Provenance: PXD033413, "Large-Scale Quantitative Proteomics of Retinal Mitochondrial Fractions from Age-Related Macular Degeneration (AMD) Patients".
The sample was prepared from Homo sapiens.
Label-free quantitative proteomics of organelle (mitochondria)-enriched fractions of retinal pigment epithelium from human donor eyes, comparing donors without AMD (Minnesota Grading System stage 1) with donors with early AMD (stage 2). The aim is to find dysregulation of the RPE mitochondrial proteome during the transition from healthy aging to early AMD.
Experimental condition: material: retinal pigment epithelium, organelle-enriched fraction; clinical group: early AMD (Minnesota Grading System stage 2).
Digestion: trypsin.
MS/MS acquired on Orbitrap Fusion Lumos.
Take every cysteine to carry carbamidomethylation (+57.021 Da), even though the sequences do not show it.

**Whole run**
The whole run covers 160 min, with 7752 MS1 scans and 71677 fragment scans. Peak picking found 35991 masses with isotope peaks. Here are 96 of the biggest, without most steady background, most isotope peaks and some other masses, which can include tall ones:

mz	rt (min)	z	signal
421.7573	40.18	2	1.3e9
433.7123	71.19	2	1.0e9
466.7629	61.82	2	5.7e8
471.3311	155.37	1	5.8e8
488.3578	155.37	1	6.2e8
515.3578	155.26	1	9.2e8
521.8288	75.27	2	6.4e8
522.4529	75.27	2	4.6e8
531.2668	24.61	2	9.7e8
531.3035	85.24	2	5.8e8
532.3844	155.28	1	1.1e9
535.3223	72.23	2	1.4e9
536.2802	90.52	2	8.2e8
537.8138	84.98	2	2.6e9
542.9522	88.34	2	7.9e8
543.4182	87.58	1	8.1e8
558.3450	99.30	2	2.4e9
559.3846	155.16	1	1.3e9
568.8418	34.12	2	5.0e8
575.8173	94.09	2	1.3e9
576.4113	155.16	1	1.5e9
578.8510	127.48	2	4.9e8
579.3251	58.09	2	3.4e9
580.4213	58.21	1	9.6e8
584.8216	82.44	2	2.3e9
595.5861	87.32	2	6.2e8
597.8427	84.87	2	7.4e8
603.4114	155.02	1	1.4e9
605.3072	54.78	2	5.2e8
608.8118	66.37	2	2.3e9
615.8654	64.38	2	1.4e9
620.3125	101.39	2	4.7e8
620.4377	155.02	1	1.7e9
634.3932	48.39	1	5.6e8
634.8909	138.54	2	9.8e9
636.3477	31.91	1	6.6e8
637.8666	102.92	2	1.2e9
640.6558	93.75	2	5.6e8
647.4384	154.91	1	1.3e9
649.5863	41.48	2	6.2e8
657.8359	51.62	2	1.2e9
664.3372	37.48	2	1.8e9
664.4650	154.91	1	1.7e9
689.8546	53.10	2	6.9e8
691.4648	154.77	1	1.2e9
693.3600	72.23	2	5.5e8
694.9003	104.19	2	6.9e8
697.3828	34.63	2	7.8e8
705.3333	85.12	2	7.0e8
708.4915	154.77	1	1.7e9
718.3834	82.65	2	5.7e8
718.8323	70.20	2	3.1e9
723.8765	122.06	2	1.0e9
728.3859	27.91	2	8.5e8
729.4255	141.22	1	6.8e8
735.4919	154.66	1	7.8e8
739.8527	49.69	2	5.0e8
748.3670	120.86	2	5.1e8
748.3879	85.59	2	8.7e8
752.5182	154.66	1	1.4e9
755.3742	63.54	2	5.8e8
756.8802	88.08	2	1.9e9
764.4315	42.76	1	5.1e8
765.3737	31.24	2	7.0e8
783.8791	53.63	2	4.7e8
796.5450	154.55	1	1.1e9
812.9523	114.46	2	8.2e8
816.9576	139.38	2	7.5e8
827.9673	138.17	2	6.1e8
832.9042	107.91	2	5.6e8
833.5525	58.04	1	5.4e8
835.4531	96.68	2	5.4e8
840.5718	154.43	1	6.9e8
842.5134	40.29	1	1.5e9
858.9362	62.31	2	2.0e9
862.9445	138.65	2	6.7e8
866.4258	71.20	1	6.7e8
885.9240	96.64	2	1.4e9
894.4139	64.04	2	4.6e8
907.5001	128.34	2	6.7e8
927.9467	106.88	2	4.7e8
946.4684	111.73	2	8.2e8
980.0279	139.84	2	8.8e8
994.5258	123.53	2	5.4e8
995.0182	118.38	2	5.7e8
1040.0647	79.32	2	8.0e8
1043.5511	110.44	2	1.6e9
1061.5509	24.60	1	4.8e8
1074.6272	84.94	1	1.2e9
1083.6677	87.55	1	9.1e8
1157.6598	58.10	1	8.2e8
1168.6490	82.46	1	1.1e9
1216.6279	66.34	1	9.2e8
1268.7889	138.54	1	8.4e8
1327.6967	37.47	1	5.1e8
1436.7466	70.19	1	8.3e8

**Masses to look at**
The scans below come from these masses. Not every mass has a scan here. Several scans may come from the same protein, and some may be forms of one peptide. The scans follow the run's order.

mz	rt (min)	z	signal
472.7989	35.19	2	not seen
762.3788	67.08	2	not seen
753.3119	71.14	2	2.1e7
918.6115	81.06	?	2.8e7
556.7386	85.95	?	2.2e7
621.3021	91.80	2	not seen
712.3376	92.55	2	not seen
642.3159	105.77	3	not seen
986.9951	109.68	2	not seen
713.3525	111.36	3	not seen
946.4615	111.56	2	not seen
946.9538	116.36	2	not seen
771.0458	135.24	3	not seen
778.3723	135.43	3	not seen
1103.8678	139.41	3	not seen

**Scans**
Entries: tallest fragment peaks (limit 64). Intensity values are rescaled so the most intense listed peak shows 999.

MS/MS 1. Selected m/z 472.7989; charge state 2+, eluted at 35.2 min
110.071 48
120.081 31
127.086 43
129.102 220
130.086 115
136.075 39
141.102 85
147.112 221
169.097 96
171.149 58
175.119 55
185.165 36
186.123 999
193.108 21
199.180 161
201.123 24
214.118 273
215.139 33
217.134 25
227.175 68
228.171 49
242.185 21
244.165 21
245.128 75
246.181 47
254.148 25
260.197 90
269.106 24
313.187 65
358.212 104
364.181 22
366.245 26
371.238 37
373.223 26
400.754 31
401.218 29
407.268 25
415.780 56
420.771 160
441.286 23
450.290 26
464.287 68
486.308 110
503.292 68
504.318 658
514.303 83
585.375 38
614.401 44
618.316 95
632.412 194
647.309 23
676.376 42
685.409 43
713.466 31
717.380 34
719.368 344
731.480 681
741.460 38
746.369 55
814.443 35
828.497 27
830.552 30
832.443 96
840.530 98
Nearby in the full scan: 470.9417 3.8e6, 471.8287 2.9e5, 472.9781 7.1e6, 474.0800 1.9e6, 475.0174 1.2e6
What each peak is: 147.11 -> y1 +K; 260.20 -> y2 +L; 407.27 -> y3 +F; 504.32 -> y4 +P; 632.41 -> y5 +K; 731.48 -> y6 +V; 366.25 -> y6²⁺; 830.55 -> y7 +V; 415.78 -> y7²⁺; 214.12 -> b2 +NV; 313.19 -> b3 +V; 441.29 -> b4 +K; 685.41 -> b6 +PF; 129.10 -> y1-H2O; 130.09 -> y1-NH3; 242.19 -> y2-H2O; 486.31 -> y4-H2O; 186.12 -> a2; 464.29 -> parent-NH3²⁺; 217.13 -> internal PF-CO; 228.17 -> internal VK; 245.13 -> internal PF; 358.21 -> internal PFL; 373.22 -> internal KPF; 120.08 -> F immonium
First choice: NVVKPFLK
Certainty: almost certain, 99%
Could also be: none close

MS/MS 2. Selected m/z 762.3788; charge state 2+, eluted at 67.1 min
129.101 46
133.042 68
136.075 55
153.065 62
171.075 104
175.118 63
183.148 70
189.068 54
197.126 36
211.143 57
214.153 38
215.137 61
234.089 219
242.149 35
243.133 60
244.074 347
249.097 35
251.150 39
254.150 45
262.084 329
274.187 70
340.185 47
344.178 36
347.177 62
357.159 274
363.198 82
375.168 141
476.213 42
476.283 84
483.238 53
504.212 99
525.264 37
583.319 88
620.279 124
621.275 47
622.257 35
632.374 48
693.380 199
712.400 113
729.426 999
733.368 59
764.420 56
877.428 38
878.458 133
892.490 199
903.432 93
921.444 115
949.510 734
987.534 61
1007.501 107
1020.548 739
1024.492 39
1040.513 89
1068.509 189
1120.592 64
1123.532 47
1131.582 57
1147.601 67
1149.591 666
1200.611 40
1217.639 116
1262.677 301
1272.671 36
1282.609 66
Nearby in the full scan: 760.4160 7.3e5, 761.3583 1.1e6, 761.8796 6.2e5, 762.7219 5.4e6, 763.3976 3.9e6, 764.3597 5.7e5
What each peak is: 363.20 -> y3 +SSR[+14.0157]; 476.28 -> y4 +L; 632.37 -> y6 +GV; 729.43 -> y7 +P; 892.49 -> y8 +Y; 949.51 -> y9 +G; 1020.55 -> y10 +A; 1149.59 -> y11 +E; 1262.68 -> y12 +I; 262.08 -> b2 +CT; 375.17 -> b3 +I; 504.21 -> b4 +E; 712.40 -> y7-NH3; 1131.58 -> y11-H2O; 244.07 -> b2-H2O; 357.16 -> b3-H2O; 133.04 -> a1; 234.09 -> a2; 347.18 -> a3; 215.14 -> internal TI; 243.13 -> internal IE; 254.15 -> internal PGV; 136.08 -> Y immonium
First choice: CTIEAGYPGVLSSR[+14.0157]
Certainty: about even, 55%
Could also be: none close

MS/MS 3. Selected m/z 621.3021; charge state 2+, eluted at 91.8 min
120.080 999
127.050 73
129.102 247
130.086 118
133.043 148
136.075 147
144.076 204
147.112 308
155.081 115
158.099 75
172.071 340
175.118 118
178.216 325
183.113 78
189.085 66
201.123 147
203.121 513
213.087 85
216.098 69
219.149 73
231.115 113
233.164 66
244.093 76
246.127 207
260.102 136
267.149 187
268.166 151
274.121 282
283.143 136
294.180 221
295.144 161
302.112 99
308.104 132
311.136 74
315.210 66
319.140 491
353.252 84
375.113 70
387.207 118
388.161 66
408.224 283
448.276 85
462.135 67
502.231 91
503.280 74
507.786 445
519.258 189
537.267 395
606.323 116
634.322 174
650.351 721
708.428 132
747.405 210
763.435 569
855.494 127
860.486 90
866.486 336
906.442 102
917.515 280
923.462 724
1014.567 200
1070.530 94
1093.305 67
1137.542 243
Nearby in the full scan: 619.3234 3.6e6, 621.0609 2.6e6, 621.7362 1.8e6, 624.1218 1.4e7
What each peak is: 147.11 -> y1 +K; 294.18 -> y2 +F; 408.22 -> y3 +N; 537.27 -> y4 +E; 650.35 -> y5 +I; 763.44 -> y6 +I; 923.46 -> y7 +C; 1070.53 -> y8 +F; 172.07 -> b2 +NG; 319.14 -> b3 +F; 129.10 -> y1-H2O; 130.09 -> y1-NH3; 519.26 -> y4-H2O; 906.44 -> y7-NH3; 302.11 -> b3-NH3; 144.08 -> a2; 216.10 -> internal EN-CO; 244.09 -> internal EN; 246.13 -> internal CI-CO; 274.12 -> internal CI; 308.10 -> internal FC; 387.21 -> internal CII; 120.08 -> F immonium; 133.04 -> C(cam) immonium
First choice: NGFCIIENFK
Certainty: almost certain, 99%
Could also be: none close

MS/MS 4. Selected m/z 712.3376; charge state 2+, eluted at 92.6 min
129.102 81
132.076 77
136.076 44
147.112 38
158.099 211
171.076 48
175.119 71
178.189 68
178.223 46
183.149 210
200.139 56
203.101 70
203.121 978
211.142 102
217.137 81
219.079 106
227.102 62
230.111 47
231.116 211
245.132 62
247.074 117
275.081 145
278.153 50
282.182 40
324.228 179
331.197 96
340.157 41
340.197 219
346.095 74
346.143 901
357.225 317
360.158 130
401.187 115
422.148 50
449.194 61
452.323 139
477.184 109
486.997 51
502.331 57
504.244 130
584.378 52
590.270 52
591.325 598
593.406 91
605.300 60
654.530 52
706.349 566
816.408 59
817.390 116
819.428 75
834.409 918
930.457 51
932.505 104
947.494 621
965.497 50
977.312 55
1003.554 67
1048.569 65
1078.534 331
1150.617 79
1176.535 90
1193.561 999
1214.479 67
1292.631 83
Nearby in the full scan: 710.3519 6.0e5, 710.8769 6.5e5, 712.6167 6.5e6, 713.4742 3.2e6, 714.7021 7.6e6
What each peak is: 357.23 -> y3 +PAR[+14.0157]; 591.33 -> y5 +SF; 706.35 -> y6 +D; 834.41 -> y7 +Q; 947.49 -> y8 +L; 1078.53 -> y9 +M; 1193.56 -> y10 +D; 1292.63 -> y11 +V; 231.12 -> b2 +MV; 346.14 -> b3 +D; 477.18 -> b4 +M; 590.27 -> b5 +L; 340.20 -> y3-NH3; 817.39 -> y7-NH3; 1176.54 -> y10-NH3; 203.12 -> a2; 217.14 -> internal ML-CO; 219.08 -> internal DM-CO; 245.13 -> internal ML; 247.07 -> internal DM; 360.16 -> internal DML
First choice: MVDMLQDSFPAR[+14.0157]
Certainty: about even, 50%
Could also be: none close

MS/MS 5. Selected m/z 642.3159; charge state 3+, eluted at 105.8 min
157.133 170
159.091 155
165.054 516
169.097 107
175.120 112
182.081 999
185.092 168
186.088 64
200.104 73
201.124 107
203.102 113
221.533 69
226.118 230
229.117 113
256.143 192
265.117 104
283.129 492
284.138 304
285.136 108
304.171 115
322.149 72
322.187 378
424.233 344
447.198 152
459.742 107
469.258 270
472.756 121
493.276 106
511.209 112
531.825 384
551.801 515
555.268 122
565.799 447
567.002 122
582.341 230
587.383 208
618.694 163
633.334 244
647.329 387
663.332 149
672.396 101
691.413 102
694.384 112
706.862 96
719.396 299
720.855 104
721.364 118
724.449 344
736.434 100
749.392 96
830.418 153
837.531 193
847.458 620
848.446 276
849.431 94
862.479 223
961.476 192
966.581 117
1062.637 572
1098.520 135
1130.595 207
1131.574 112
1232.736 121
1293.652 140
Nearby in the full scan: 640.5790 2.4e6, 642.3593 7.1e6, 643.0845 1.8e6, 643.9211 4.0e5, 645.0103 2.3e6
What each peak is: 182.08 -> y1 +Y; 283.13 -> y2 +T; 322.19 -> b3 +AIH; 469.26 -> b4 +F; 582.34 -> b5 +I; 719.40 -> b6 +H; 847.46 -> b7 +Q; 424.23 -> b7²⁺; 472.76 -> b8²⁺ +P; 1130.60 -> b9 +W; 565.80 -> b9²⁺; 1293.65 -> b10 +Y; 647.33 -> b10²⁺; 720.86 -> b11²⁺ +F; 265.12 -> y2-H2O; 157.13 -> a2; 185.09 -> internal TT-H2O; 203.10 -> internal TT; 226.12 -> internal QP; 256.14 -> internal PW-CO; 284.14 -> internal PW; 285.14 -> internal HF; 159.09 -> W immonium
First choice: AIHFIHQPWYFTTTY
Certainty: almost certain, 99%
Could also be: none close

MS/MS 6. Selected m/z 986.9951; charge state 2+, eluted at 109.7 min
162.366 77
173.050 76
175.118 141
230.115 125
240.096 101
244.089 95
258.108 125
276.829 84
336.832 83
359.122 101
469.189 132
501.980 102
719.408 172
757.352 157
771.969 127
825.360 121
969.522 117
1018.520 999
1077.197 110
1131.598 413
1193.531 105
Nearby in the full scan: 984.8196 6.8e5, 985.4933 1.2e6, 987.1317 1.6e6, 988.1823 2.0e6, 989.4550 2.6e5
What each peak is: 719.41 -> y7; 1018.52 -> y10 +PSD; 1131.60 -> y11 +L; 258.11 -> b2 +QE; 240.10 -> b2-H2O; 469.19 -> b4-NH3; 825.36 -> b7-NH3; 230.12 -> a2; 359.12 -> internal DEN
First choice: QEIDENILPSDFGGTLPK
Certainty: about even, 60%
Could also be: none close

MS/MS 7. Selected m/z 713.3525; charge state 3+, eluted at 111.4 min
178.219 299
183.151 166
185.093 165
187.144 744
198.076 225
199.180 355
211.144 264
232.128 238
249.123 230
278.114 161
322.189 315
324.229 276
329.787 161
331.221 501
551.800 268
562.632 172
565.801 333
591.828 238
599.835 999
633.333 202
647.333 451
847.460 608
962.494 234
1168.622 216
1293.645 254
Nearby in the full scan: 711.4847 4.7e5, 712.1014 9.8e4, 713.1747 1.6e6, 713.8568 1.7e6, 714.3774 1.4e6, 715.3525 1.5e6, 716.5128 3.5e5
Against scan 5, this peptide measures about 213.11 Da heavier. Recurring here: that scan's b3, b7, b9²⁺ and b10²⁺.
What each peak is: 232.13 -> y2 +NV; 322.19 -> b3 +AIH; 847.46 -> b7; 565.80 -> b9²⁺ +PW; 647.33 -> b10²⁺ +Y
First choice: AIHFIHQPWYFTTTYNV
Certainty: highly likely, 90%
Could also be: none close

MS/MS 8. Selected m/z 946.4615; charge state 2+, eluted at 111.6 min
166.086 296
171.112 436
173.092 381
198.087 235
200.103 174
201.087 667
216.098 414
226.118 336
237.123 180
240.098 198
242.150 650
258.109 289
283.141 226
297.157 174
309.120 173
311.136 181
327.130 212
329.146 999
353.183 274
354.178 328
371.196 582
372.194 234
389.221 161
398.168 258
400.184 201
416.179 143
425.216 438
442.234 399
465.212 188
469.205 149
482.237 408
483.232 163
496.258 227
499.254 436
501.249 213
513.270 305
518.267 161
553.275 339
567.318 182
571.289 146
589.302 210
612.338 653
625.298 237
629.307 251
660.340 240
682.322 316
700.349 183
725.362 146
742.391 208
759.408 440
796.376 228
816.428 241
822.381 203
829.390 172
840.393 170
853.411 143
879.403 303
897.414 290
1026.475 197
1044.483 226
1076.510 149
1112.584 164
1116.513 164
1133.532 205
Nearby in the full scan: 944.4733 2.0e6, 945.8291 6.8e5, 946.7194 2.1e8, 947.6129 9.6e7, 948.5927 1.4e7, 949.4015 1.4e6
What each peak is: 166.09 -> y1 +F; 237.12 -> y2 +A; 1076.51 -> y10; 1133.53 -> y11 +G; 171.11 -> b2 +AV; 242.15 -> b3 +A; 371.20 -> b4 +E; 499.25 -> b5 +Q; 612.34 -> b6 +L; 759.41 -> b7 +F; 816.43 -> b8 +G; 1112.58 -> b11 +PQA; 1116.51 -> y11-NH3; 353.18 -> b4-H2O; 482.24 -> b5-NH3; 742.39 -> b7-NH3; 283.14 -> internal GPQ; 297.16 -> internal PQA; 311.14 -> internal AEQ-H2O; 329.15 -> internal AEQ; 354.18 -> internal GPQA; 389.22 -> internal QLF; 400.18 -> internal AQAE; 416.18 -> internal AENT; 425.22 -> internal PQAQ; 442.23 -> internal AEQL; 518.27 -> internal EQLF; 625.30 -> internal PQAQAE
First choice: AVAEQLFGPQAQAENTAF
Certainty: almost certain, 99%
Could also be: none close

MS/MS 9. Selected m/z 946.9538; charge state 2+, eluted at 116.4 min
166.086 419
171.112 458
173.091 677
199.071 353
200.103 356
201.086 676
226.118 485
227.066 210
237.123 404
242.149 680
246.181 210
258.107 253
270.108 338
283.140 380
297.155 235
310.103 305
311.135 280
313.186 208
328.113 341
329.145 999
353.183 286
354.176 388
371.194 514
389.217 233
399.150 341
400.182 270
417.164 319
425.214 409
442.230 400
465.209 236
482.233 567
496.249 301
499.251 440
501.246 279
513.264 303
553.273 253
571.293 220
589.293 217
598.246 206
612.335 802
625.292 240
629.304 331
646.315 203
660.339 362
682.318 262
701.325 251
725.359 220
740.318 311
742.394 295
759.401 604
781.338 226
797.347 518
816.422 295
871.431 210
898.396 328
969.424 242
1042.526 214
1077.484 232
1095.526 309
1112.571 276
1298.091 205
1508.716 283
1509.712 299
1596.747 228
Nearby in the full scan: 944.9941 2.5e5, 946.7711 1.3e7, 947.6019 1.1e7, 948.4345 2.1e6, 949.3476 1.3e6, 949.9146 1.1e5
Against scan 8, the neutral mass is about 0.98 Da heavier. Shared peaks include scan 8's b4, b5, b6, b7, b8, b11, y1 and y2. Shifted by that mass: scan 8's y10 to 1077.48.
What each peak is: 166.09 -> y1 +F; 237.12 -> y2 +A; 781.34 -> y7; 1077.48 -> y10 +PQA; 171.11 -> b2 +AV; 242.15 -> b3 +A; 371.19 -> b4 +E; 499.25 -> b5 +Q; 612.34 -> b6 +L; 759.40 -> b7 +F; 816.42 -> b8 +G; 1112.57 -> b11 +PQA; 353.18 -> b4-H2O; 283.14 -> internal GPQ; 297.16 -> internal PQA; 311.14 -> internal AEQ-H2O; 329.15 -> internal AEQ; 354.18 -> internal GPQA; 389.22 -> internal QLF; 400.18 -> internal AQAE; 417.16 -> internal AEN[+0.9840]T; 425.21 -> internal PQAQ; 442.23 -> internal AEQL; 496.25 -> internal PQAQA; 625.29 -> internal PQAQAE
First choice: AVAEQLFGPQAQAEN[+0.9840]TAF
Certainty: highly likely, 85%
Could also be: AVAEQLFGPQAQ[+0.9840]AENTAF (less likely, 10%)
Too few site-determining ions to place the modification firmly.

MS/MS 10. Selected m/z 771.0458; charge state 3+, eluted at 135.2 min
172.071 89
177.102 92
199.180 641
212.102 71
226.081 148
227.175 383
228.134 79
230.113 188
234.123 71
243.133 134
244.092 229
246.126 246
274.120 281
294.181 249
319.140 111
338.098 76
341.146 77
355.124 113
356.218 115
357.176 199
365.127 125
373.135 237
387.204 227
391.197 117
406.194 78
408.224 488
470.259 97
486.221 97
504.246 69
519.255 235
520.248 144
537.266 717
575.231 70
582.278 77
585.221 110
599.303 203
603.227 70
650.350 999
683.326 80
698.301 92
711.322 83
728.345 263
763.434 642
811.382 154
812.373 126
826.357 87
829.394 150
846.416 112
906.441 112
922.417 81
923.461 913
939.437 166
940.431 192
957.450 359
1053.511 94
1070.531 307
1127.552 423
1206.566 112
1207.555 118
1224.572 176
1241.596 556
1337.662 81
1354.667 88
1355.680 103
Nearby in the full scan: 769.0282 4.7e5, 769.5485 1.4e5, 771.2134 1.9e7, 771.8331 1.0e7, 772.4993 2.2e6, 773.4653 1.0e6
Relative to scan 3, the neutral mass is about 1069.53 Da heavier. The peaks in common include scan 3's y2, y3, y4, y5, y6 and y7. Moved by the same mass: that scan's b2 to 1241.60 (b11 here).
What each peak is: 294.18 -> y2 +FK; 408.22 -> y3 +N; 537.27 -> y4 +E; 650.35 -> y5 +I; 763.43 -> y6 +I; 923.46 -> y7 +C; 1127.55 -> y9 +GF; 1354.67 -> y11 +IN; 227.18 -> b2 +LL; 356.22 -> b3 +E; 470.26 -> b4 +N; 599.30 -> b5 +E; 728.35 -> b6 +E; 829.39 -> b7 +T; 957.45 -> b8 +Q; 1070.53 -> b9 +I; 1241.60 -> b11 +NG; 391.20 -> y3-NH3; 519.26 -> y4-H2O; 906.44 -> y7-NH3; 1337.66 -> y11-NH3; 582.28 -> b5-NH3; 711.32 -> b6-NH3; 811.38 -> b7-H2O; 812.37 -> b7-NH3; 939.44 -> b8-H2O; 940.43 -> b8-NH3; 1053.51 -> b9-NH3; 1224.57 -> b11-NH3; 199.18 -> a2; 172.07 -> internal NG; 212.10 -> internal TQ-H2O; 226.08 -> internal EN-H2O; 228.13 -> internal IN; 230.11 -> internal TQ; 243.13 -> internal LE; 244.09 -> internal EN; 246.13 -> internal CI-CO; 274.12 -> internal CI; 319.14 -> internal NGF; 355.12 -> internal ENE-H2O; 357.18 -> internal LEN; 365.13 -> internal GFC; 373.14 -> internal ENE; 387.20 -> internal CII; 486.22 -> internal LENE; 504.25 -> internal IENF; 1355.68 -> y11 iso1
First choice: LLENEETQINGFCIIENFK
Certainty: almost certain, 99%
Could also be: none close

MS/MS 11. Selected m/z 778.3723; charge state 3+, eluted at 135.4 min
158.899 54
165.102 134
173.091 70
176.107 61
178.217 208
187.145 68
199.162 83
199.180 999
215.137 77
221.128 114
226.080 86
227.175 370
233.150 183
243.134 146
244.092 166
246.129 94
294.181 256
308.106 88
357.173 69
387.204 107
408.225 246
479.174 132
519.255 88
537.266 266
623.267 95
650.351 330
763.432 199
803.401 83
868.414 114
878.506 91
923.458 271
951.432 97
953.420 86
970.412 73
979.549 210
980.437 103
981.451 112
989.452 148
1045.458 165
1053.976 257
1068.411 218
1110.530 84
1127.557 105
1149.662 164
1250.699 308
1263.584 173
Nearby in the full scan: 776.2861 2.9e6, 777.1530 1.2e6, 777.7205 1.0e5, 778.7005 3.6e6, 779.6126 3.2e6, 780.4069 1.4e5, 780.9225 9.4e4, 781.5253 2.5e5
Against scan 10, the neutral mass is about 21.98 Da heavier. The peaks in common include that scan's b2, y2, y3, y4, y5, y6, y7 and y9. Shifted by that mass: scan 10's b11 to 1263.58.
What each peak is: 294.18 -> y2 +FK; 408.23 -> y3 +N; 537.27 -> y4 +E; 650.35 -> y5 +I; 763.43 -> y6 +I; 923.46 -> y7 +C; 1127.56 -> y9 +GF; 989.45 -> y16²⁺; 1053.98 -> y17²⁺ +E; 1110.53 -> y18²⁺ +L; 227.18 -> b2 +LL; 1263.58 -> b11; 519.26 -> y4-H2O; 980.44 -> y16-H2O²⁺; 1045.46 -> y17-NH3²⁺; 199.18 -> a2; 215.14 -> internal LE-CO; 226.08 -> internal EN-H2O; 243.13 -> internal LE; 244.09 -> internal EN; 308.11 -> internal FC; 387.20 -> internal CII; 479.17 -> internal NGFC
First choice: LLENEETQINGFCIIENFK with a sodium ion in place of a proton (+21.982 Da) (unlocalised)
Certainty: highly likely, 90%
Could also be: none close

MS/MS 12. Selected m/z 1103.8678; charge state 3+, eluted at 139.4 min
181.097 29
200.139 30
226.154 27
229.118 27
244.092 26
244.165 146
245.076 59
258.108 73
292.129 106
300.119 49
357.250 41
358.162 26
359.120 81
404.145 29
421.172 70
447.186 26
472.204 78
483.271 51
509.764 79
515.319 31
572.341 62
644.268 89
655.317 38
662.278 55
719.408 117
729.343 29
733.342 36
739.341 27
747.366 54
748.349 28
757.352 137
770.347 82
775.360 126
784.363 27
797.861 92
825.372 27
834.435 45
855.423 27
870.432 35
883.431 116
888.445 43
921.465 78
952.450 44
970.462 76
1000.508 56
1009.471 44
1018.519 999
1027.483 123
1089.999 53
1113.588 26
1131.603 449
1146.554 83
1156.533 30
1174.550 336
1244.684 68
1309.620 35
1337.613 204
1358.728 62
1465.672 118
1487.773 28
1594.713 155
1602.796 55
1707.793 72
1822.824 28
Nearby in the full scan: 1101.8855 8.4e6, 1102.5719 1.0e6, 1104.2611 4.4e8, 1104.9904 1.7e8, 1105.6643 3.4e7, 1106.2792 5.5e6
What each peak is: 244.17 -> y2 +PK; 357.25 -> y3 +L; 515.32 -> y5 +GT; 572.34 -> y6 +G; 719.41 -> y7 +F; 834.44 -> y8 +D; 921.47 -> y9 +S; 1018.52 -> y10 +P; 509.76 -> y10²⁺; 1131.60 -> y11 +L; 1244.68 -> y12 +I; 1358.73 -> y13 +N; 1487.77 -> y14 +E; 1602.80 -> y15 +D; 483.27 -> b4; 655.32 -> b6 +GD; 770.35 -> b7 +D; 883.43 -> b8 +L; 970.46 -> b9 +S; 1027.48 -> b10 +G; 1174.55 -> b11 +F; 1337.61 -> b12 +Y; 1465.67 -> b13 +Q; 733.34 -> b13²⁺; 1594.71 -> b14 +E; 797.86 -> b14²⁺; 1707.79 -> b15 +I; 1822.82 -> b16 +D; 1090.00 -> b19²⁺ +ENI; 226.15 -> y2-H2O; 1000.51 -> y10-H2O; 1113.59 -> y11-H2O; 952.45 -> b9-H2O; 1009.47 -> b10-H2O; 1156.53 -> b11-H2O; 1146.55 -> a11; 1309.62 -> a12; 229.12 -> internal DL; 244.09 -> internal EN; 245.08 -> internal DE; 258.11 -> internal QE; 292.13 -> internal YQ; 300.12 -> internal PSD; 358.16 -> internal EID; 359.12 -> internal DEN; 421.17 -> internal YQE; 447.19 -> internal PSDF; 472.20 -> internal IDEN
First choice: VFVHGDDLSGFYQEIDENILPSDFGGTLPK
Certainty: almost certain, 99%
Could also be: none close

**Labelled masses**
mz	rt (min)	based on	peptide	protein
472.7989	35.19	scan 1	NVVKPFLK	RLBP1
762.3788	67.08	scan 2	CTIEAGYPGVLSSR[+14.0157] (uncertain)	RLBP1, if the peptide is right
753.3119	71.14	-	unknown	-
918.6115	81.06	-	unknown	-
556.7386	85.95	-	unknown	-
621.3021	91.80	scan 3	NGFCIIENFK	RLBP1
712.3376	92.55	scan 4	MVDMLQDSFPAR[+14.0157] (only a guess)	RLBP1, if the peptide is right
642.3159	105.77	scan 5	AIHFIHQPWYFTTTY	RLBP1
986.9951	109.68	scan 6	QEIDENILPSDFGGTLPK (uncertain)	RLBP1, if the peptide is right
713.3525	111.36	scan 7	AIHFIHQPWYFTTTYNV	RLBP1
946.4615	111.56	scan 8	AVAEQLFGPQAQAENTAF	RLBP1
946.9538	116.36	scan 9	AVAEQLFGPQAQAEN[+0.9840]TAF (site uncertain)	RLBP1
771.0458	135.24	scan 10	LLENEETQINGFCIIENFK	RLBP1
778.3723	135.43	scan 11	LLENEETQINGFCIIENFK, carrying a sodium ion in place of a proton (+21.982 Da) at an undetermined site	RLBP1
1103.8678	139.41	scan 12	VFVHGDDLSGFYQEIDENILPSDFGGTLPK	RLBP1

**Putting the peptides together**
- Scans 1, 3, 5, 7, 8, 9, 10, 11 and 12: 7 peptides of Retinaldehyde-binding protein 1 (RLBP1, P12271). These scans cover residues 187-205, 237-259, 266-295 and 300-317 of its 317 residues. Scans 2, 4 and 6 may belong here too.